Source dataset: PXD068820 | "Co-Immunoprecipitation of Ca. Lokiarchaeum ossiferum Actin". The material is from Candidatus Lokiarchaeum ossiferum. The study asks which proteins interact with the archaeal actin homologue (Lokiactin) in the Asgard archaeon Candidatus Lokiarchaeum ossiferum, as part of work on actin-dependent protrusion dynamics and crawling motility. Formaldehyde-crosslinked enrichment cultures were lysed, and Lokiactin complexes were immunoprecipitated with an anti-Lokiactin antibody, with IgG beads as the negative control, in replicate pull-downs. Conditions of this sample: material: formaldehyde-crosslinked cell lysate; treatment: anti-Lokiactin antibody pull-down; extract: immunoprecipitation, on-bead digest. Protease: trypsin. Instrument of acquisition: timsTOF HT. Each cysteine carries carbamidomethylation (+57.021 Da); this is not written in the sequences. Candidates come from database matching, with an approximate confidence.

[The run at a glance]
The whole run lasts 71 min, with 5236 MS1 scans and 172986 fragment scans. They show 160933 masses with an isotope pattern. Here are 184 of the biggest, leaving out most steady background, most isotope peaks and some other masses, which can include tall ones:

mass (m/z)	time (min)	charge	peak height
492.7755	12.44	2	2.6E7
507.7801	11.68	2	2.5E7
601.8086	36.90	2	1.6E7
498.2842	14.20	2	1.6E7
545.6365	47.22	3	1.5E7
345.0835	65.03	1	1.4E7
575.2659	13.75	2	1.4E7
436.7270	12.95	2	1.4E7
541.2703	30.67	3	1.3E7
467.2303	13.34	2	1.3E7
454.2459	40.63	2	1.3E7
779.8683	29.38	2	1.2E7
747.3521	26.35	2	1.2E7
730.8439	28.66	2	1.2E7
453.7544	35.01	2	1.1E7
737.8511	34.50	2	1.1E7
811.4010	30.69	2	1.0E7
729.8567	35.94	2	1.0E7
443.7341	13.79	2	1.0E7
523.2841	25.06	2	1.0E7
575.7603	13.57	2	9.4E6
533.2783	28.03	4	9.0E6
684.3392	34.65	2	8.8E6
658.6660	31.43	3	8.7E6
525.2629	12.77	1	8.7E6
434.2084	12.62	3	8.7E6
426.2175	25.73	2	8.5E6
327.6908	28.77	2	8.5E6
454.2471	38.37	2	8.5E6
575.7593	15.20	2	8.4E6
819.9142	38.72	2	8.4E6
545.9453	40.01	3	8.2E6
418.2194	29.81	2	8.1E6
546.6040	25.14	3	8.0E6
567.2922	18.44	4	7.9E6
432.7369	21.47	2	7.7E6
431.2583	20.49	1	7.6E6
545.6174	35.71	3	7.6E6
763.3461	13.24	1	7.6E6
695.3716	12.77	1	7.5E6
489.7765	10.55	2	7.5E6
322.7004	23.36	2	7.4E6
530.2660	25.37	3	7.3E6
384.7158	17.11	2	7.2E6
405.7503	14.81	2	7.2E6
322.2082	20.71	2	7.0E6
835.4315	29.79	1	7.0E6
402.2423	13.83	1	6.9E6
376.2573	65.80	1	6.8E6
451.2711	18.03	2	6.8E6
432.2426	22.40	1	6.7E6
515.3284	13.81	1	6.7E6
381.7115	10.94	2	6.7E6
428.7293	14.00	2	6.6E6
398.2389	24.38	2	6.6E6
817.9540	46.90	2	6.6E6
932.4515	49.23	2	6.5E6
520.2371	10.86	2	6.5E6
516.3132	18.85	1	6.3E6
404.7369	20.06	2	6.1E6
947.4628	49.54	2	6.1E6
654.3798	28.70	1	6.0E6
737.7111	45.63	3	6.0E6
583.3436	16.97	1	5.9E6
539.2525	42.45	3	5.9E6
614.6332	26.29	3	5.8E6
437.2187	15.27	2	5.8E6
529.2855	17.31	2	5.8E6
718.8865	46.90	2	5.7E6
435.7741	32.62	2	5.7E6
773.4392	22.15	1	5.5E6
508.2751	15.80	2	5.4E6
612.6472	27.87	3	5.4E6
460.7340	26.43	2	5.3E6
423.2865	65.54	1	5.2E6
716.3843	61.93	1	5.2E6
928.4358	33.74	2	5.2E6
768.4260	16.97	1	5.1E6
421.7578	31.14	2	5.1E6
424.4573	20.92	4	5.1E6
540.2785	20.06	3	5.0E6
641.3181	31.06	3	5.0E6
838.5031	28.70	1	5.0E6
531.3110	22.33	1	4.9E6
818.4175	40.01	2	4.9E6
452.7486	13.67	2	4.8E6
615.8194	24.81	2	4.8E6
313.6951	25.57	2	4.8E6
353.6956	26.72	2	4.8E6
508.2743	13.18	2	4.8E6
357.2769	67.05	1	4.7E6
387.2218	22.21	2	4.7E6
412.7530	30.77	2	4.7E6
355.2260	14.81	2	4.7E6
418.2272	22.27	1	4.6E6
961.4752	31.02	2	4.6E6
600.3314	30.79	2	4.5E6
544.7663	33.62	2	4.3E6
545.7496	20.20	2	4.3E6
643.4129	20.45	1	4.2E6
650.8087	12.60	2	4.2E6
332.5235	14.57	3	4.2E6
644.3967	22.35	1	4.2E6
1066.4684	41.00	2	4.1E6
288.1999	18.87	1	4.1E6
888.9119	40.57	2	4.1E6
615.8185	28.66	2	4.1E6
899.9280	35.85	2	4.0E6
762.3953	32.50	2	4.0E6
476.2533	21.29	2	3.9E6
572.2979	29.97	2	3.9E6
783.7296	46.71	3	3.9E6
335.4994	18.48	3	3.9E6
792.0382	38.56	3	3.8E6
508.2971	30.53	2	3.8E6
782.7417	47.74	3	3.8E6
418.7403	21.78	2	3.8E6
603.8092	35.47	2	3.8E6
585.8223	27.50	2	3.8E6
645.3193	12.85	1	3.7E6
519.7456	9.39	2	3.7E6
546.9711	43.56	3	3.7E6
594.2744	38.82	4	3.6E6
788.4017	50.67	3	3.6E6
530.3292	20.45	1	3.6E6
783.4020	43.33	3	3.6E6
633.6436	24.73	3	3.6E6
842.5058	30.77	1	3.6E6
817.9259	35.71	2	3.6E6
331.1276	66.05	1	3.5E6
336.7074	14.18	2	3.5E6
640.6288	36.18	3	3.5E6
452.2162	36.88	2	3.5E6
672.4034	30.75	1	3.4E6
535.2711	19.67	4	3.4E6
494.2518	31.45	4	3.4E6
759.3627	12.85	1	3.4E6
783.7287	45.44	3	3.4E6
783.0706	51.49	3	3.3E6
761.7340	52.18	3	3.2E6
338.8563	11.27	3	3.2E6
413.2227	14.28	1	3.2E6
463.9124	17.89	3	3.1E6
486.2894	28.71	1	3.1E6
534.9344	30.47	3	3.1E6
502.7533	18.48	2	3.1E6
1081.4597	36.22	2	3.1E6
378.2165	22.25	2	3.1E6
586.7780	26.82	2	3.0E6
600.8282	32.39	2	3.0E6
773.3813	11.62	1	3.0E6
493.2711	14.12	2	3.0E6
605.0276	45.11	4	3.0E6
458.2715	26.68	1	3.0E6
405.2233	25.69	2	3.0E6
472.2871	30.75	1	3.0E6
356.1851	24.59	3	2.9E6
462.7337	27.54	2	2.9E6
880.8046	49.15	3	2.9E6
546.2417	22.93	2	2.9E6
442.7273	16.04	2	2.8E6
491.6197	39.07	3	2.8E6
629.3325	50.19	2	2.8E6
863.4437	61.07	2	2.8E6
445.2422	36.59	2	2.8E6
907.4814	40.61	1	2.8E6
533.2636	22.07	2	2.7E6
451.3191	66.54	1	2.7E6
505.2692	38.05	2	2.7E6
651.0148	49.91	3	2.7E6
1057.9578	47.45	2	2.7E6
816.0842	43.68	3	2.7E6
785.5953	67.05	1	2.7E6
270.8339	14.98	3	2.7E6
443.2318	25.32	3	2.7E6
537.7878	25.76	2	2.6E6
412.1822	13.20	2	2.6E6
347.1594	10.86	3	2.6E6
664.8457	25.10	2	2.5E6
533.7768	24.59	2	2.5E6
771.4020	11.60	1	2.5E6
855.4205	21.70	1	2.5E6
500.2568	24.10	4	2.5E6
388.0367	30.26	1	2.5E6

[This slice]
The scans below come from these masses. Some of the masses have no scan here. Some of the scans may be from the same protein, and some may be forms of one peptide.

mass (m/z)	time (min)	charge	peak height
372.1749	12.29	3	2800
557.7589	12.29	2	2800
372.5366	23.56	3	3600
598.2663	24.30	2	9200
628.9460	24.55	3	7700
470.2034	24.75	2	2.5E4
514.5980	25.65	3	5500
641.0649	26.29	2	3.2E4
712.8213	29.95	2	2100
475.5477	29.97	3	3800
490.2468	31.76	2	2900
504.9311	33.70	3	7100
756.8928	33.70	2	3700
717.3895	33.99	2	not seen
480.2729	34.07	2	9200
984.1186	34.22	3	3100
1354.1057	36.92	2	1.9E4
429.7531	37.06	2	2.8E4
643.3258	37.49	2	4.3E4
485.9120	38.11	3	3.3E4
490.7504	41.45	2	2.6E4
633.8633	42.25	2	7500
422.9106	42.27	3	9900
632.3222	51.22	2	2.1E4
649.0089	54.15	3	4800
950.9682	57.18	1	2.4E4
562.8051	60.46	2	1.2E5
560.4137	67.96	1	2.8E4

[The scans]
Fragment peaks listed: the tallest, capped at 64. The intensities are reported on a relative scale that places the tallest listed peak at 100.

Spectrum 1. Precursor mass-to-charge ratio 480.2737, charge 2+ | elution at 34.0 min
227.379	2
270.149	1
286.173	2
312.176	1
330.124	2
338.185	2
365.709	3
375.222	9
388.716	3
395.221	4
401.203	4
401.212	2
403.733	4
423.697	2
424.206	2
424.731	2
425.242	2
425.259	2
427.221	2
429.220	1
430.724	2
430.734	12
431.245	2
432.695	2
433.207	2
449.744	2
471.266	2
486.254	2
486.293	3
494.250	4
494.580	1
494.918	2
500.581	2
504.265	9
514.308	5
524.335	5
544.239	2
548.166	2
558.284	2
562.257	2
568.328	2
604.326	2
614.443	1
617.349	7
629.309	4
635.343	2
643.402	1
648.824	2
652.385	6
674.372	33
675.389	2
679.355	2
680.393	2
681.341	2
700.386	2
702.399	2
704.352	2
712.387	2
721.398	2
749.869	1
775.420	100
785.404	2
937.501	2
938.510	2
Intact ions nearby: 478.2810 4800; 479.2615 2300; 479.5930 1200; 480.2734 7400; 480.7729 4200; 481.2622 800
Interpreted peaks:
375.22 → y3
504.27 → y4
617.35 → y5
674.37 → y6
775.42 → y7
286.17 → b3
486.25 → y4-18
680.39 → b7-18
471.27 → prec-18^2
401.20 → internal TGIE
Peptide candidates:
- AITGIEIDK - 99%
Protein: DUF11 domain-containing protein (NEF87_004105, A0ABY6HWE5)

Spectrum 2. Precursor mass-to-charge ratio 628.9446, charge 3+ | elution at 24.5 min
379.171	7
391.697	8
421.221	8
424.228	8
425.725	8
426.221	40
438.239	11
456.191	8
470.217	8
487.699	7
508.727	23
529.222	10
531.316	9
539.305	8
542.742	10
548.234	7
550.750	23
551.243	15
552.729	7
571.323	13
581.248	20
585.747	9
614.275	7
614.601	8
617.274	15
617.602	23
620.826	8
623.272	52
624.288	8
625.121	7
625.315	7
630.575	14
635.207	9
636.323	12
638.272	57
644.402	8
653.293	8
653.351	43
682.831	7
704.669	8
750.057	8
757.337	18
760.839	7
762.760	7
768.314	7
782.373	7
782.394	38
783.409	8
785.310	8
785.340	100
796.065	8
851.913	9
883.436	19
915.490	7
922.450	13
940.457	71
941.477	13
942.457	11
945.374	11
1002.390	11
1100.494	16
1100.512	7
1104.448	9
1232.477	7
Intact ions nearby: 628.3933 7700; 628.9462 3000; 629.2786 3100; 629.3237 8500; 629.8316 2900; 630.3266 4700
Interpreted peaks:
426.22 → y3
539.31 → y4
653.35 → y5
782.39 → y6
391.70 → y6^2
883.44 → y7
940.46 → y8
1100.49 → y9
550.75 → y9^2
624.29 → y10^2
421.22 → b3
581.25 → b4
638.27 → b5
785.34 → b6
945.37 → b7
1002.39 → b8
1232.48 → b10
636.32 → y5-17
922.45 → y8-18
768.31 → b6-17
623.27 → prec-17^3
Peptide candidates:
- RYTCGFCGTENINHR - 99%
Protein: CTCHY-type domain-containing protein (NEF87_002487, A0ABY6HRR0)

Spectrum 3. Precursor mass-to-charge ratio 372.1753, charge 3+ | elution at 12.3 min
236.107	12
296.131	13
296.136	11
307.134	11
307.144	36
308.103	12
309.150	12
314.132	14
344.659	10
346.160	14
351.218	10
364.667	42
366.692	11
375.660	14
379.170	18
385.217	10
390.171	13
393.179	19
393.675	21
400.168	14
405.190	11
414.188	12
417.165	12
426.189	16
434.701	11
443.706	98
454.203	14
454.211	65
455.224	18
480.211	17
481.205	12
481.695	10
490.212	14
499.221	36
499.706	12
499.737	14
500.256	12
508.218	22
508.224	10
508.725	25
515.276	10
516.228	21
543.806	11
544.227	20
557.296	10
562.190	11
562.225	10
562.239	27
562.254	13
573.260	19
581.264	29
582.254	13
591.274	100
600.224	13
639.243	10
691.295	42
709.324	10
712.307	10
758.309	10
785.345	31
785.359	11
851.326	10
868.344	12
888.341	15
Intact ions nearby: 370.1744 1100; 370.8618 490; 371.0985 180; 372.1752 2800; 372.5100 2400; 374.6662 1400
Interpreted peaks:
307.14 → y2
454.21 → y3
591.27 → y4
296.14 → y4^2
364.67 → y5^2
785.35 → y6
393.18 → y6^2
443.71 → y7^2
508.22 → y8^2
573.26 → y4-18
434.70 → y7-18^2
499.22 → y8-18^2
499.71 → y8-17^2
Peptide candidates:
- VETGHHFCK - 99%
Protein: CTCHY-type domain-containing protein (NEF87_002487, A0ABY6HRR0)

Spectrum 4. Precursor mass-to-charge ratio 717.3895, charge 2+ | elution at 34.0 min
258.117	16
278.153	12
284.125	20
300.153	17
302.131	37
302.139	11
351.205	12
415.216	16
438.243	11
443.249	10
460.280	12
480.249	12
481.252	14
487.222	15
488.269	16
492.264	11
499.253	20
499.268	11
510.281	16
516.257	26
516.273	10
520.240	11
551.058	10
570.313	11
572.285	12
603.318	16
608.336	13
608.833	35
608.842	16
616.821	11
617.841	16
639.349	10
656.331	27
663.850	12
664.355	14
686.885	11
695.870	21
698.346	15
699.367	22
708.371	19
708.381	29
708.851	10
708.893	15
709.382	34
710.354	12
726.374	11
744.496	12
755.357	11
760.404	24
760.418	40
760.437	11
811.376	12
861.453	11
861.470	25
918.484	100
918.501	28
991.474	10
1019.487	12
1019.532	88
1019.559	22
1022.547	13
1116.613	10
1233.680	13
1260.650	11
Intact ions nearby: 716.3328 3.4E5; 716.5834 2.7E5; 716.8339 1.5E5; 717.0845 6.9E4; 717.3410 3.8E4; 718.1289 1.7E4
Interpreted peaks:
460.28 → y4
760.42 → y7
861.47 → y8
918.48 → y9
1019.53 → y10
510.28 → y10^2
1233.68 → y12
302.13 → b3
415.22 → b4
516.27 → b5
443.25 → y4-17
608.34 → y12-18^2
608.83 → y12-17^2
284.13 → b3-18
656.33 → b7-18
488.27 → a5
708.37 → prec-18^2
708.85 → prec-17^2
608.84 → y12-18^2 M+1
Peptide candidates:
- AETLTGTAQTALEK - 90%
Protein: Uncharacterized protein (NEF87_002122, A0ABY6HSK3)

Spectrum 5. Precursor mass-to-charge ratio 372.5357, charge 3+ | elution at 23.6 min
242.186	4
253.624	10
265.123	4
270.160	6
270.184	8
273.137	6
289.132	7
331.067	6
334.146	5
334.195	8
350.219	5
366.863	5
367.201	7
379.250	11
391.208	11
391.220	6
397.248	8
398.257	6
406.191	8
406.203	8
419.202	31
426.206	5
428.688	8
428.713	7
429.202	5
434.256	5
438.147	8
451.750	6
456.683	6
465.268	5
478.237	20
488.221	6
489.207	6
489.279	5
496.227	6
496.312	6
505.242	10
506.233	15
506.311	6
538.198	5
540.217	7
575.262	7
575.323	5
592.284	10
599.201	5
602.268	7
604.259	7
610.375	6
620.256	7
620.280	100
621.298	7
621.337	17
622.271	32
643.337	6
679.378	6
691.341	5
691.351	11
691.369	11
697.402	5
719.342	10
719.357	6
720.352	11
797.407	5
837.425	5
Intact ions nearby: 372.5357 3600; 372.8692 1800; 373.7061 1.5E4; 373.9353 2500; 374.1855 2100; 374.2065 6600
Interpreted peaks:
397.25 → y3
610.38 → y5
697.40 → y6
334.20 → y8^3
419.20 → b3
506.23 → b4
253.62 → b4^2
620.28 → b5
719.34 → b6
428.71 → b7^2
242.19 → y2-18
679.38 → y6-18
488.22 → b4-18
489.21 → b4-17
602.27 → b5-18
391.21 → a3
592.28 → a5
691.35 → a6
366.86 → prec-17^3
350.22 → internal VHL
367.20 → prec-17^3 M+1
Peptide candidates:
- DRFSNVHLK - 90%
Protein: Uncharacterized protein (NEF87_002122, A0ABY6HSK3)

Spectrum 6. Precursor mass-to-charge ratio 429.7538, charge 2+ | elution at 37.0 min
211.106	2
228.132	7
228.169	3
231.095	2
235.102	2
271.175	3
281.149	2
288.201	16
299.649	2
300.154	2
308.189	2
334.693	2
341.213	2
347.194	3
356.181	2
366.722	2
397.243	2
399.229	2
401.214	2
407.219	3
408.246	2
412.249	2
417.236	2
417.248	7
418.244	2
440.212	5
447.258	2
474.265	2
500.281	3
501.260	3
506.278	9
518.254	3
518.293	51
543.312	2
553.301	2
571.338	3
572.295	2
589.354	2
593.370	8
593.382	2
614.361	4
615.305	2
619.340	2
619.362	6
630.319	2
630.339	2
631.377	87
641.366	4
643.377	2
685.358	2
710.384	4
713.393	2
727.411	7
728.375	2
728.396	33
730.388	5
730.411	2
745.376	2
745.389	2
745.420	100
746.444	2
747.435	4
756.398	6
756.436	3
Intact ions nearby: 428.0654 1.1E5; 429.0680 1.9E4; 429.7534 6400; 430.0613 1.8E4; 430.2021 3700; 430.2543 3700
Interpreted peaks:
288.20 → y2
417.25 → y3
518.29 → y4
631.38 → y5
745.42 → y6
228.13 → b2
341.21 → b3
271.18 → y2-17
399.23 → y3-18
500.28 → y4-18
501.26 → y4-17
614.36 → y5-17
727.41 → y6-18
728.40 → y6-17
211.11 → b2-17
553.30 → b5-18
231.10 → internal TE
Peptide candidates:
- INLTELR - 99%
Protein: DUF11 domain-containing protein (NEF87_004105, A0ABY6HWE5)

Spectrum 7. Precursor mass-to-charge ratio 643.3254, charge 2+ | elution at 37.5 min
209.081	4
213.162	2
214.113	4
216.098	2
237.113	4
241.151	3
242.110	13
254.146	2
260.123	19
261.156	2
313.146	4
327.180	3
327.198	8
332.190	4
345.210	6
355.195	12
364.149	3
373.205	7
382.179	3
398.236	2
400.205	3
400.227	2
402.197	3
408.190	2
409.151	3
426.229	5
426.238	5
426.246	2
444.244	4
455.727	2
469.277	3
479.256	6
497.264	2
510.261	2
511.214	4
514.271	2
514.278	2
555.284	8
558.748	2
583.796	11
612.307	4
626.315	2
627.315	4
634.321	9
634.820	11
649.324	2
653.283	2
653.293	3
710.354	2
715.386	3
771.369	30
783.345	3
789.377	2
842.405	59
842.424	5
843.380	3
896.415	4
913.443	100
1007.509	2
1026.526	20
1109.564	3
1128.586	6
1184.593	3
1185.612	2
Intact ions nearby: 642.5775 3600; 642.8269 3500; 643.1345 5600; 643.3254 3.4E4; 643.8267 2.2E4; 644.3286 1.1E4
Interpreted peaks:
261.16 → y2
332.19 → y3
479.26 → y4
771.37 → y6
842.41 → y7
913.44 → y8
1026.53 → y9
1184.59 → y11
260.12 → b3
373.21 → b4
444.24 → b5
896.42 → y8-17
1109.56 → y10-18
555.28 → y10-18^2
583.80 → y11-18^2
242.11 → b3-18
355.20 → b4-18
426.24 → b5-18
497.26 → b6-18
626.32 → b7-18
789.38 → b8-18
345.21 → a4
634.32 → prec-18^2
634.82 → prec-17^2
364.15 → internal AEY
382.18 → internal YFA
Peptide candidates:
- TGTIAAEYFANK - 99%
Protein: DUF11 domain-containing protein (NEF87_004105, A0ABY6HWE5)

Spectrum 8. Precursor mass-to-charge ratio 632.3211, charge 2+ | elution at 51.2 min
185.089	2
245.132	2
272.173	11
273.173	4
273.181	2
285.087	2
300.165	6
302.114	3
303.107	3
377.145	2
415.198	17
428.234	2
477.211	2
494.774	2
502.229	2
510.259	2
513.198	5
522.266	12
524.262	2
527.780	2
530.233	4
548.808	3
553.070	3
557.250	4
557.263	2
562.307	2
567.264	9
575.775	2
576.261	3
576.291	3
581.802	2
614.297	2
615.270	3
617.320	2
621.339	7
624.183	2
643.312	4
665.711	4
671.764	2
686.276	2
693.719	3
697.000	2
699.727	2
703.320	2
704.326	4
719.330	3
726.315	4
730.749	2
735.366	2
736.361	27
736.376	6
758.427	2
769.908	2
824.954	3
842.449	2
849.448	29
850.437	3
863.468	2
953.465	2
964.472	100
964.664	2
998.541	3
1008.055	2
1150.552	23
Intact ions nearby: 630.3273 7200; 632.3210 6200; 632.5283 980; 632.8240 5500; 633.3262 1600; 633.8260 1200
Interpreted peaks:
522.27 → y4
621.34 → y5
736.36 → y6
849.45 → y7
964.47 → y8
1150.55 → y9
575.78 → y9^2
300.17 → b2
415.20 → b3
643.31 → b5
719.33 → y6-17
567.26 → y9-17^2
272.17 → a2
302.11 → internal WD
Peptide candidates:
- IWDIDVNFNK - 99%
Protein: DUF11 domain-containing protein (NEF87_004105, A0ABY6HWE5)

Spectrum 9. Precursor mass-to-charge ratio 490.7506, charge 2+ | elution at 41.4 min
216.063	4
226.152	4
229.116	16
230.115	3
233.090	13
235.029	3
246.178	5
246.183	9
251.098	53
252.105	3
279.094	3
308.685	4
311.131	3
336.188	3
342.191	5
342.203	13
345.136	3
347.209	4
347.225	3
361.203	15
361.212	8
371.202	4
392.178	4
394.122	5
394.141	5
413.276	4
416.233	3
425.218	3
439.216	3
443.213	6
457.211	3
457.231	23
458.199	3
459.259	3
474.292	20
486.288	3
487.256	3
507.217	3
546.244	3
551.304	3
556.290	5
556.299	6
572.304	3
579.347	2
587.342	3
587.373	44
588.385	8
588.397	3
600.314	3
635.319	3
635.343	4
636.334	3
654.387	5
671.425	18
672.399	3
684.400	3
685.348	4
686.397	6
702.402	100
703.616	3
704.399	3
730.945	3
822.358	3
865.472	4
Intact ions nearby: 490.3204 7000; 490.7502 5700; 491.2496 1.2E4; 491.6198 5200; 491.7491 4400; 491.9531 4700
Interpreted peaks:
246.18 → y2
361.21 → y3
474.29 → y4
587.37 → y5
702.40 → y6
865.47 → y7
279.09 → b2
394.12 → b3
507.22 → b4
684.40 → y6-18
251.10 → a2
342.20 → internal DLI
392.18 → internal YDL
457.23 → internal DLID
Peptide candidates:
- DYDLIDVK - 99%
Protein: DUF11 domain-containing protein (NEF87_004105, A0ABY6HWE5)

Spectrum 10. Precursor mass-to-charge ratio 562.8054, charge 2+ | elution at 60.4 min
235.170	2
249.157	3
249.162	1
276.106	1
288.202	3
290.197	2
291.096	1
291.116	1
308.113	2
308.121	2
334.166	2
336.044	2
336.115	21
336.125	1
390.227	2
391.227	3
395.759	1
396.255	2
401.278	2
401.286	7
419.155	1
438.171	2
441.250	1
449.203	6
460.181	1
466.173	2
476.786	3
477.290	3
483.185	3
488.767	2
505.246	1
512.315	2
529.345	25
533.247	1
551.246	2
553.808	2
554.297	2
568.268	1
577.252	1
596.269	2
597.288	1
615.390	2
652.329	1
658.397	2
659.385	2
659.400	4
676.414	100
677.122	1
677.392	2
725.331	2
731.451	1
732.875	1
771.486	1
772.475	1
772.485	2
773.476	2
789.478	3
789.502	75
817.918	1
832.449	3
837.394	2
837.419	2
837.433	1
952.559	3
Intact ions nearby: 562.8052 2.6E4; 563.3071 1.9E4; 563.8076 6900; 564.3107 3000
Interpreted peaks: no assignments
Peptide candidates: not identified

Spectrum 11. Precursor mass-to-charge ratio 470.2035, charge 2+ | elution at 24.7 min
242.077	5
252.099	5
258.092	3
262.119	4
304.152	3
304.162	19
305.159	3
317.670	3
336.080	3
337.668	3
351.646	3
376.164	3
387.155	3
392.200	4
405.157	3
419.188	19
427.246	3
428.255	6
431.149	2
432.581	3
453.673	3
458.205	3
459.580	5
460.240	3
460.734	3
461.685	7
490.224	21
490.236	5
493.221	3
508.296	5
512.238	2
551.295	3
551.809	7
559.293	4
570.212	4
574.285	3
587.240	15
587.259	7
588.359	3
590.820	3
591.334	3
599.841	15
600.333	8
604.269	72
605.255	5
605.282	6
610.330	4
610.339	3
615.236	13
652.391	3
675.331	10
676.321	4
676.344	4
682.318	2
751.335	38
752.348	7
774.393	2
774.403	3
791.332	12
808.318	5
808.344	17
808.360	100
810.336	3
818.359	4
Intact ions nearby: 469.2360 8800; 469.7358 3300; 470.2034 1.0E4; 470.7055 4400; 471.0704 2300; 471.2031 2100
Interpreted peaks:
304.16 → y2
419.19 → y3
490.22 → y4
604.27 → y5
751.34 → y6
808.36 → y7
587.24 → y5-17
791.33 → y7-17
461.69 → prec-17^2
262.12 → internal FN
Peptide candidates:
- MGFNADER - 99%
Protein: DUF11 domain-containing protein (NEF87_004105, A0ABY6HWE5)

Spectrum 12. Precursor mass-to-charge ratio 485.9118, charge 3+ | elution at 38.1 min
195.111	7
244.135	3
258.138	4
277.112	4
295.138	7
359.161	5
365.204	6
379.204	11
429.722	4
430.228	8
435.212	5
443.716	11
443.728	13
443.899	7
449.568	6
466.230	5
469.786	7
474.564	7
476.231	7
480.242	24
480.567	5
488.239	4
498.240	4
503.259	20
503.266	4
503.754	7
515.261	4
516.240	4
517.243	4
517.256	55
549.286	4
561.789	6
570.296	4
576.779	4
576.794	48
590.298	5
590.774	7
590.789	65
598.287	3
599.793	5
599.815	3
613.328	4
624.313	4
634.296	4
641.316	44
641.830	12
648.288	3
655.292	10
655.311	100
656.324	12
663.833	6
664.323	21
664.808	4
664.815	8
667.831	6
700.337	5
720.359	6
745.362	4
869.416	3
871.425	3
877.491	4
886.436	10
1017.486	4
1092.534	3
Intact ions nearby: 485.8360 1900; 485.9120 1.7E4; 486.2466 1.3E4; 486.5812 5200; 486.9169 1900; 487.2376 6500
Interpreted peaks:
570.30 → y4
549.29 → y8^2
359.16 → b3
515.26 → b4
258.14 → b4^2
379.20 → b6^2
886.44 → b7
443.73 → b7^2
517.26 → b8^2
590.79 → b9^2
655.31 → b10^2
598.29 → y9-17^2
498.24 → b4-17
869.42 → b7-17
435.21 → b7-17^2
480.24 → prec-17^3
Peptide candidates:
- SRDRLEEFFEK - 99%
Protein: DUF11 domain-containing protein (NEF87_004105, A0ABY6HWE5)

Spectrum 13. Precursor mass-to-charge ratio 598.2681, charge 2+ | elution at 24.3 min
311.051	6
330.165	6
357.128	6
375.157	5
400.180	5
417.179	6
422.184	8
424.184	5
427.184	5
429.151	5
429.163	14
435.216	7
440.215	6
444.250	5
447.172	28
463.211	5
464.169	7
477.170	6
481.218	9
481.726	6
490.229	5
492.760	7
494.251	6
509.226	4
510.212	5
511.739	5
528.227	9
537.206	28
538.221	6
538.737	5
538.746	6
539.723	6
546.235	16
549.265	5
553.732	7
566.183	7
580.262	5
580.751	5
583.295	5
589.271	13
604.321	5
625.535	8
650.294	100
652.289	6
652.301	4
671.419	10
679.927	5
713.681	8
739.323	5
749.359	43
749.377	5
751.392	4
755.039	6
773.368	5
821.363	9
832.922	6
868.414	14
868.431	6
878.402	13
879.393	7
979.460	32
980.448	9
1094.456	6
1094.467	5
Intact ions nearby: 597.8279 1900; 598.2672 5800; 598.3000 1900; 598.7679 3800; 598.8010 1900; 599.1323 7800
Interpreted peaks:
422.18 → y3
537.21 → y4
650.29 → y5
749.36 → y6
878.40 → y7
979.46 → y8
490.23 → y8^2
1094.47 → y9
447.17 → b4
546.24 → b5
481.22 → y8-18^2
538.74 → y9-18^2
429.16 → b4-18
528.23 → b5-18
589.27 → prec-18^2
330.17 → internal TEV
Peptide candidates:
- TDTEVLDSCR - 99%
Protein: CTCHY-type domain-containing protein (NEF87_002487, A0ABY6HRR0)

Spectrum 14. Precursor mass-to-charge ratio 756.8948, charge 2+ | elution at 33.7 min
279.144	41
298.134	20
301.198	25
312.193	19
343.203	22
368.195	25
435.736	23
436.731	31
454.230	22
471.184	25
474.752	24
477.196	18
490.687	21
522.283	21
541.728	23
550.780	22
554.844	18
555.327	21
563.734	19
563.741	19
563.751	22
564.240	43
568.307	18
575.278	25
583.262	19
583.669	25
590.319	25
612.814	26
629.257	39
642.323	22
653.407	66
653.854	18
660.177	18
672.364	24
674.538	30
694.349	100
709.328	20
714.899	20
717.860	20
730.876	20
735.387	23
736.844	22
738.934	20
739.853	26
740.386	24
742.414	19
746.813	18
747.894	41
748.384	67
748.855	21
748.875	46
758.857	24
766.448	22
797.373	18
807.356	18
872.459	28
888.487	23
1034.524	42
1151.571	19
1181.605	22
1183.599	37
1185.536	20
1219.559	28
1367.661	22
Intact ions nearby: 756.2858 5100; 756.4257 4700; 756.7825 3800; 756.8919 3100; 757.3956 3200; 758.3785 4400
Interpreted peaks:
642.32 → y5
742.41 → b8
1034.52 → b10
1181.61 → b11
301.20 → a3
747.89 → prec-18^2
748.38 → prec-17^2
Peptide candidates:
- ARTGTIAAEYFANK - 90%
Protein: DUF11 domain-containing protein (NEF87_004105, A0ABY6HWE5)

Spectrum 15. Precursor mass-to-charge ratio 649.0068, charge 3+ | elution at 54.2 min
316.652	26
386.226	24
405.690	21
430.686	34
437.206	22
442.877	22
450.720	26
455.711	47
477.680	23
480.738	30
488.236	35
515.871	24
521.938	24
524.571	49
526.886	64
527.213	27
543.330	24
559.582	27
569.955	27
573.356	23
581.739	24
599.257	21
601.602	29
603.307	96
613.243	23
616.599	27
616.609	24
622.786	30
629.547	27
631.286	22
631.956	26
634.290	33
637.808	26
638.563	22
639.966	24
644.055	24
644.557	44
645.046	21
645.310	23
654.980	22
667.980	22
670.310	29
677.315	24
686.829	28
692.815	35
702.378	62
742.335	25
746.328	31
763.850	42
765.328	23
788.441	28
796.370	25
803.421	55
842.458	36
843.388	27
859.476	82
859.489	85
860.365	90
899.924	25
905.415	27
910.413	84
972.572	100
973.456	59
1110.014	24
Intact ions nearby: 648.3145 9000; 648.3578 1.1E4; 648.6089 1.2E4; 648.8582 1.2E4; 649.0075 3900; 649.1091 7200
Interpreted peaks:
573.36 → y5
788.44 → y7
859.49 → y8
972.57 → y9
543.33 → y10^2
599.26 → b5
746.33 → b6
860.37 → b7
430.69 → b7^2
973.46 → b8
686.83 → b12^2
842.46 → y8-17
Peptide candidates:
- FHDQAFNIIANTEILAK - 90%
Protein: Uncharacterized protein (NEF87_002122, A0ABY6HSK3)

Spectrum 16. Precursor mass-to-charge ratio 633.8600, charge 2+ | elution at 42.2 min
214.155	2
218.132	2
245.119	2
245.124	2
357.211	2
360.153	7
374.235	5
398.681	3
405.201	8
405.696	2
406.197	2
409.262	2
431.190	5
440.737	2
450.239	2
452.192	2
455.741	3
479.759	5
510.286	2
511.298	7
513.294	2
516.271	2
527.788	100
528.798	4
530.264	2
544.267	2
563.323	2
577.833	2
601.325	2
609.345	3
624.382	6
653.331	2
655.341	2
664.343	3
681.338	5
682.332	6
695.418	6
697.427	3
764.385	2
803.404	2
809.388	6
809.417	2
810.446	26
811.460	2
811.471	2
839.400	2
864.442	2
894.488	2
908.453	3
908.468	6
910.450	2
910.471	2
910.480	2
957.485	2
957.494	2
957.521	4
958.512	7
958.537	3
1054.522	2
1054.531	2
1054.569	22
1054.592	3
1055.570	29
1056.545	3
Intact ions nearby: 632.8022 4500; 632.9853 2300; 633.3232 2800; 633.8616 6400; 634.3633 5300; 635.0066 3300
Interpreted peaks:
511.30 → y4
624.38 → y5
695.42 → y6
810.45 → y7
957.52 → y8
1054.57 → y9
527.79 → y9^2
357.21 → y3-17
360.15 → internal PFD
431.19 → internal PFDA
681.34 → internal PFDALH
1055.57 → y9 M+1
Peptide candidates:
- IVPFDALHQVK - 99%
Protein: DUF11 domain-containing protein (NEF87_004105, A0ABY6HWE5)

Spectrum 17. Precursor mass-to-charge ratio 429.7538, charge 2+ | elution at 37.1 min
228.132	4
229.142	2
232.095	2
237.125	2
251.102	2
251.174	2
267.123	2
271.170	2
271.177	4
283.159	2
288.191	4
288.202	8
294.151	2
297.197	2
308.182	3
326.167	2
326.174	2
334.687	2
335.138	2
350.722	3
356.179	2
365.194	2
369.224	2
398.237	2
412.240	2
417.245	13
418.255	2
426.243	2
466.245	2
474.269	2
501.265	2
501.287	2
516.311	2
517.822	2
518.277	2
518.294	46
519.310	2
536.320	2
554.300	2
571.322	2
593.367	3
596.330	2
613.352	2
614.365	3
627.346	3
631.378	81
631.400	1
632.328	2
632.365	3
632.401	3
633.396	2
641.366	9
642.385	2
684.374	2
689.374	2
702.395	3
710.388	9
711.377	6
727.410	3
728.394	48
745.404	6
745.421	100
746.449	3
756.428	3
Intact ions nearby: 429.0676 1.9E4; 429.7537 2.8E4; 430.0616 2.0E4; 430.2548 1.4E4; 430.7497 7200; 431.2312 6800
The same precursor as scan 6 and at about the same time. Shared peaks include that scan's b2, y2, y3, y4, y5 and y6.
Interpreted peaks:
288.20 → y2
417.25 → y3
518.29 → y4
631.38 → y5
745.42 → y6
228.13 → b2
271.18 → y2-17
501.27 → y4-17
727.41 → y6-18
728.39 → y6-17
Peptide candidates:
- INLTELR - 99%
Protein: DUF11 domain-containing protein (NEF87_004105, A0ABY6HWE5)

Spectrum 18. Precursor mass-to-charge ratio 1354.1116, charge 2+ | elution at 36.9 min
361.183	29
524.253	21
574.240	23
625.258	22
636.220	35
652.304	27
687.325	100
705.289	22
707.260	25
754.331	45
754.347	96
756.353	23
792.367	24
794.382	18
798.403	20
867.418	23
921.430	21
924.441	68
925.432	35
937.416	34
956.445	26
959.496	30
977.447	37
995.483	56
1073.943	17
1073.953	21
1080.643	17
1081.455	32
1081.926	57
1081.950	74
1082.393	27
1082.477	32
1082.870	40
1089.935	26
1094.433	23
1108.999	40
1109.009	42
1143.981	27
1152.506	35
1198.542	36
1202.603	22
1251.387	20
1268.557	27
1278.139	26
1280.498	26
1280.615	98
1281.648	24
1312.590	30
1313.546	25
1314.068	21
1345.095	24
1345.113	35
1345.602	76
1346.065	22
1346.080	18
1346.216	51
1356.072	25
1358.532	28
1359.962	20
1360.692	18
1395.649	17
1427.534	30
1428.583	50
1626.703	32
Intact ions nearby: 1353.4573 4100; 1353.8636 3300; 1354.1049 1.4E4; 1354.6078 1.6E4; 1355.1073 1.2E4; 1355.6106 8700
Interpreted peaks:
361.18 → y3
524.25 → y4
754.33 → y6
867.42 → y7
924.44 → y8
995.48 → y9
1280.62 → y12
1395.65 → y13
1109.00 → y20^2
1152.51 → y21^2
792.37 → b8
1198.54 → b11
1312.59 → b12
1143.98 → y21-17^2
574.24 → b6-18
687.33 → b7-18
937.42 → b9-18
1345.10 → prec-18^2
1345.60 → prec-17^2
Peptide candidates:
- SSQTSTISYQDNDPSTAGIETYDAR - 99%
Protein: DUF11 domain-containing protein (NEF87_004105, A0ABY6HWE5)

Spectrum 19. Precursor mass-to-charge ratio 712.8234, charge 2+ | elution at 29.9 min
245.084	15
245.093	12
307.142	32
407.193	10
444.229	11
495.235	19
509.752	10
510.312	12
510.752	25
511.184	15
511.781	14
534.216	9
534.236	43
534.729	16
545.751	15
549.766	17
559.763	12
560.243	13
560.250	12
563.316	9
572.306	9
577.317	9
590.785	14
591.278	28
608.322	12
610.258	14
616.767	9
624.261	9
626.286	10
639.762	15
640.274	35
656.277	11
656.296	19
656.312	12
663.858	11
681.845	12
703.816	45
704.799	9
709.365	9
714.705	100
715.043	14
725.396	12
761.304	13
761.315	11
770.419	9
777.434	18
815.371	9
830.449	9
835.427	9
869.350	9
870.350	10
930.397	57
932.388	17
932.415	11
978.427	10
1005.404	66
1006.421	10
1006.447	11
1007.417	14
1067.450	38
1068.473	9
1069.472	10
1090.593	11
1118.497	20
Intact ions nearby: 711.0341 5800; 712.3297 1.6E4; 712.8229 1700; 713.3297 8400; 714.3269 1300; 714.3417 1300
Interpreted peaks:
307.14 → y2
815.37 → y6
930.40 → y7
1067.45 → y8
534.24 → y8^2
656.30 → y10^2
245.09 → b2
495.24 → b4
610.26 → b5
1005.40 → b8
1118.50 → b9
639.76 → b10^2
703.82 → prec-18^2
Peptide candidates:
- [Acetyl]-AMLHDEEHICK - 99%
Protein: CTCHY-type domain-containing protein (NEF87_002487, A0ABY6HRR0)

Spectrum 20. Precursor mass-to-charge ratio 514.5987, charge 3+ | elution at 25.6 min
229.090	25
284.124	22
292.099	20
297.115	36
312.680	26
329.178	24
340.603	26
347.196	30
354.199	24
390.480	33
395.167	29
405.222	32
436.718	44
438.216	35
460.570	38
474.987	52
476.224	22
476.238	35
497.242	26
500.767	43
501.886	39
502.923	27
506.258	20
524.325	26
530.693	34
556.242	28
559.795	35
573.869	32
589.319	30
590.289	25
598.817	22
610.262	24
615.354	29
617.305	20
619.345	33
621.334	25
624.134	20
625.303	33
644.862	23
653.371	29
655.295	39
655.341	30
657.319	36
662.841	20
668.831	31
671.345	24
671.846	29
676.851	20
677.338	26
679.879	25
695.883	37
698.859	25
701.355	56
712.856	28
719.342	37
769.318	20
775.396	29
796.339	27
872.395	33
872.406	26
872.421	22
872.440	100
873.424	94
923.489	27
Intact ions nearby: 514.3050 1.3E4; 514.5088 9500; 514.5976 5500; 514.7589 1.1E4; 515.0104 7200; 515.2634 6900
Interpreted peaks:
347.20 → y3
476.24 → y4
589.32 → y5
775.40 → y7
872.44 → y8
436.72 → y8^2
500.77 → y9^2
671.35 → y12^2
329.18 → y3-18
662.84 → y12-17^2
297.12 → b3-18
284.12 → internal PGE
655.30 → internal PGELEE
671.85 → y12^2 M+1
Peptide candidates:
- EANNLKPGELEEAK - 99%
Protein: Uncharacterized protein (NEF87_002122, A0ABY6HSK3)

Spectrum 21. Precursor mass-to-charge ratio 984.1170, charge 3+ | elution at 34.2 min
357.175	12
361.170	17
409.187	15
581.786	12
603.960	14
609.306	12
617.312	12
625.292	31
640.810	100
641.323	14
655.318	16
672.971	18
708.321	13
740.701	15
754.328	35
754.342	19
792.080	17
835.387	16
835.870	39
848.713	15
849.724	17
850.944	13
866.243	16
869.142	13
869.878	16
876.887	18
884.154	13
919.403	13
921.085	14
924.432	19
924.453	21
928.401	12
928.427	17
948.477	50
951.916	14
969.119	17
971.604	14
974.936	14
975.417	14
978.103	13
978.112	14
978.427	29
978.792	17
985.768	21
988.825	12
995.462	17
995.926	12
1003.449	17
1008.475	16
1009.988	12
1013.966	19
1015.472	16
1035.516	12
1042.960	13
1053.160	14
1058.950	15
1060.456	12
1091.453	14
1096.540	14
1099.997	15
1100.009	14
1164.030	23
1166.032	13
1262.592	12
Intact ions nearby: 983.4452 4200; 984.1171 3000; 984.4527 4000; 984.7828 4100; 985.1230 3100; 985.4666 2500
Against scan 18, this peptide measures about 243.12 Da heavier. The peaks in common include scan 18's y6, y8 and y9.
Interpreted peaks:
625.29 → y5
754.34 → y6
924.43 → y8
995.46 → y9
1096.54 → y10
640.81 → y12^2
876.89 → y16^2
835.39 → b8
948.48 → b9
1035.52 → b10
835.87 → b15^2
978.43 → b18^2
1013.97 → b19^2
1262.59 → y12-18
1100.00 → y20-18^2
409.19 → b8-18^2
919.40 → b17-17^2
978.11 → prec-18^3
357.18 → internal PSTA
Peptide candidates:
- SRSSQTSTISYQDNDPSTAGIETYDAR - 90%
Protein: DUF11 domain-containing protein (NEF87_004105, A0ABY6HWE5)

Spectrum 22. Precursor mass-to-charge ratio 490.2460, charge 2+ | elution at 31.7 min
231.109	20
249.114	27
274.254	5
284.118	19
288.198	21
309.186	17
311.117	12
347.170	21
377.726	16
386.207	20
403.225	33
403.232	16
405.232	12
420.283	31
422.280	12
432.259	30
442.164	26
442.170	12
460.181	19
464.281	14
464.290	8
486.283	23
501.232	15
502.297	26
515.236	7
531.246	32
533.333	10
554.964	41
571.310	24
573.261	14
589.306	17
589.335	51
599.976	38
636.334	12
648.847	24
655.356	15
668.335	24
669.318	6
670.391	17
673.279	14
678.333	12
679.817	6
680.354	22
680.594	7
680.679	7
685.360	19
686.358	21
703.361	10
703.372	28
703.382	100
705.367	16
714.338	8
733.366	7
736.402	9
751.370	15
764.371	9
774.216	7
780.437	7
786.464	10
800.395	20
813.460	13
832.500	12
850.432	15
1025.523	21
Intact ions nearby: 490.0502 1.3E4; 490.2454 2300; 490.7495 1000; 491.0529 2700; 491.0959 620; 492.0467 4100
Interpreted peaks:
288.20 → y2
403.23 → y3
502.30 → y4
589.34 → y5
703.37 → y6
850.43 → y7
386.21 → y3-17
571.31 → y5-18
685.36 → y6-18
686.36 → y6-17
460.18 → b4-18
Peptide candidates:
- EFNSVDLR - 95%
Protein: Uncharacterized protein (NEF87_002122, A0ABY6HSK3)

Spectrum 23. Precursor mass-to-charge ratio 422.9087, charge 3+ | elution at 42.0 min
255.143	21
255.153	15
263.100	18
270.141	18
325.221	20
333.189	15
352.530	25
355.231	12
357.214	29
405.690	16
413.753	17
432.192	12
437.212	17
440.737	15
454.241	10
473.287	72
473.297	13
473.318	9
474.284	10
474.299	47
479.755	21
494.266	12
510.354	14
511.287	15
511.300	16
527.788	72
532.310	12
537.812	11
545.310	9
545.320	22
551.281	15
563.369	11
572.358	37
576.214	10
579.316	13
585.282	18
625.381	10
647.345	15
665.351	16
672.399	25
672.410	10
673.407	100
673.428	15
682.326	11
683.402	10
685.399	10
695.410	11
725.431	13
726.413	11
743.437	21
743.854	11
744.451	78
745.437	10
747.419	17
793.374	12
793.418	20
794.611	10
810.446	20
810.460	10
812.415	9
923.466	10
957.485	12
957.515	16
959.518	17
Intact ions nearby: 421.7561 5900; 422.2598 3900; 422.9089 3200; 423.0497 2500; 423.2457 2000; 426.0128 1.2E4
Same neutral mass as scan 16, in a different charge state and at about the same time. Recurring here: scan 16's y4, y7, y8 and y9^2.
Interpreted peaks:
511.30 → y4
810.45 → y7
957.52 → y8
527.79 → y9^2
357.21 → y3-17
494.27 → y4-17
793.42 → y7-17
Peptide candidates:
- IVPFDALHQVK - 99%
Protein: DUF11 domain-containing protein (NEF87_004105, A0ABY6HWE5)

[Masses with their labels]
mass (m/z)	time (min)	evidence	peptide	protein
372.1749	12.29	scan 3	VETGHHFCK	CTCHY-type domain-containing protein (A0ABY6HRR0)
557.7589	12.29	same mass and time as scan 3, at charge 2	VETGHHFCK	CTCHY-type domain-containing protein (A0ABY6HRR0)
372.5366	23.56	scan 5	DRFSNVHLK	Uncharacterized protein (A0ABY6HSK3)
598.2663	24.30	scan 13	TDTEVLDSCR	CTCHY-type domain-containing protein (A0ABY6HRR0)
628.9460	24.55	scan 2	RYTCGFCGTENINHR	CTCHY-type domain-containing protein (A0ABY6HRR0)
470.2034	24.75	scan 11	MGFNADER	DUF11 domain-containing protein (A0ABY6HWE5)
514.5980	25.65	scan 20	EANNLKPGELEEAK	Uncharacterized protein (A0ABY6HSK3)
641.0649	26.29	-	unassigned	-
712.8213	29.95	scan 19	[Acetyl]-AMLHDEEHICK	CTCHY-type domain-containing protein (A0ABY6HRR0)
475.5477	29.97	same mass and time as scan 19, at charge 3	[Acetyl]-AMLHDEEHICK	CTCHY-type domain-containing protein (A0ABY6HRR0)
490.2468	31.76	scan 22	EFNSVDLR	Uncharacterized protein (A0ABY6HSK3)
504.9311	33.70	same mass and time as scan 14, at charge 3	ARTGTIAAEYFANK	DUF11 domain-containing protein (A0ABY6HWE5)
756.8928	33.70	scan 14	ARTGTIAAEYFANK	DUF11 domain-containing protein (A0ABY6HWE5)
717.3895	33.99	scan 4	AETLTGTAQTALEK	Uncharacterized protein (A0ABY6HSK3)
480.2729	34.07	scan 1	AITGIEIDK	DUF11 domain-containing protein (A0ABY6HWE5)
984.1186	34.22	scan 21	SRSSQTSTISYQDNDPSTAGIETYDAR	DUF11 domain-containing protein (A0ABY6HWE5)
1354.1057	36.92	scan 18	SSQTSTISYQDNDPSTAGIETYDAR	DUF11 domain-containing protein (A0ABY6HWE5)
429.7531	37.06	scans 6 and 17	INLTELR	DUF11 domain-containing protein (A0ABY6HWE5)
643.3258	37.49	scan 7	TGTIAAEYFANK	DUF11 domain-containing protein (A0ABY6HWE5)
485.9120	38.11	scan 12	SRDRLEEFFEK	DUF11 domain-containing protein (A0ABY6HWE5)
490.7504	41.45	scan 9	DYDLIDVK	DUF11 domain-containing protein (A0ABY6HWE5)
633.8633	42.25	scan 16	IVPFDALHQVK	DUF11 domain-containing protein (A0ABY6HWE5)
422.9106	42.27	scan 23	IVPFDALHQVK	DUF11 domain-containing protein (A0ABY6HWE5)
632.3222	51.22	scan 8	IWDIDVNFNK	DUF11 domain-containing protein (A0ABY6HWE5)
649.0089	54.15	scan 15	FHDQAFNIIANTEILAK	Uncharacterized protein (A0ABY6HSK3)
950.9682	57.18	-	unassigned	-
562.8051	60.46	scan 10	unassigned	-
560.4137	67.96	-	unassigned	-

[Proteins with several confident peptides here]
- Scans 1, 6, 7, 8, 9, 11, 12, 14, 16, 17, 18, 21 and 23: 11 peptides of DUF11 domain-containing protein (NEF87_004105, A0ABY6HWE5). These scans cover residues 65-75, 89-96, 107-133, 194-203, 276-283, 343-365, 500-510 and 594-600 of its 764 residues.
- Scans 2, 3, 13 and 19: 4 peptides of CTCHY-type domain-containing protein (NEF87_002487, A0ABY6HRR0). These scans cover residues 2-12, 32-46, 94-103 and 131-139 of its 170 residues.
- Scans 4, 5, 15, 20 and 22: 5 peptides of Uncharacterized protein (NEF87_002122, A0ABY6HSK3). These scans cover residues 16-24, 110-123, 369-382, 428-444 and 451-458 of its 530 residues.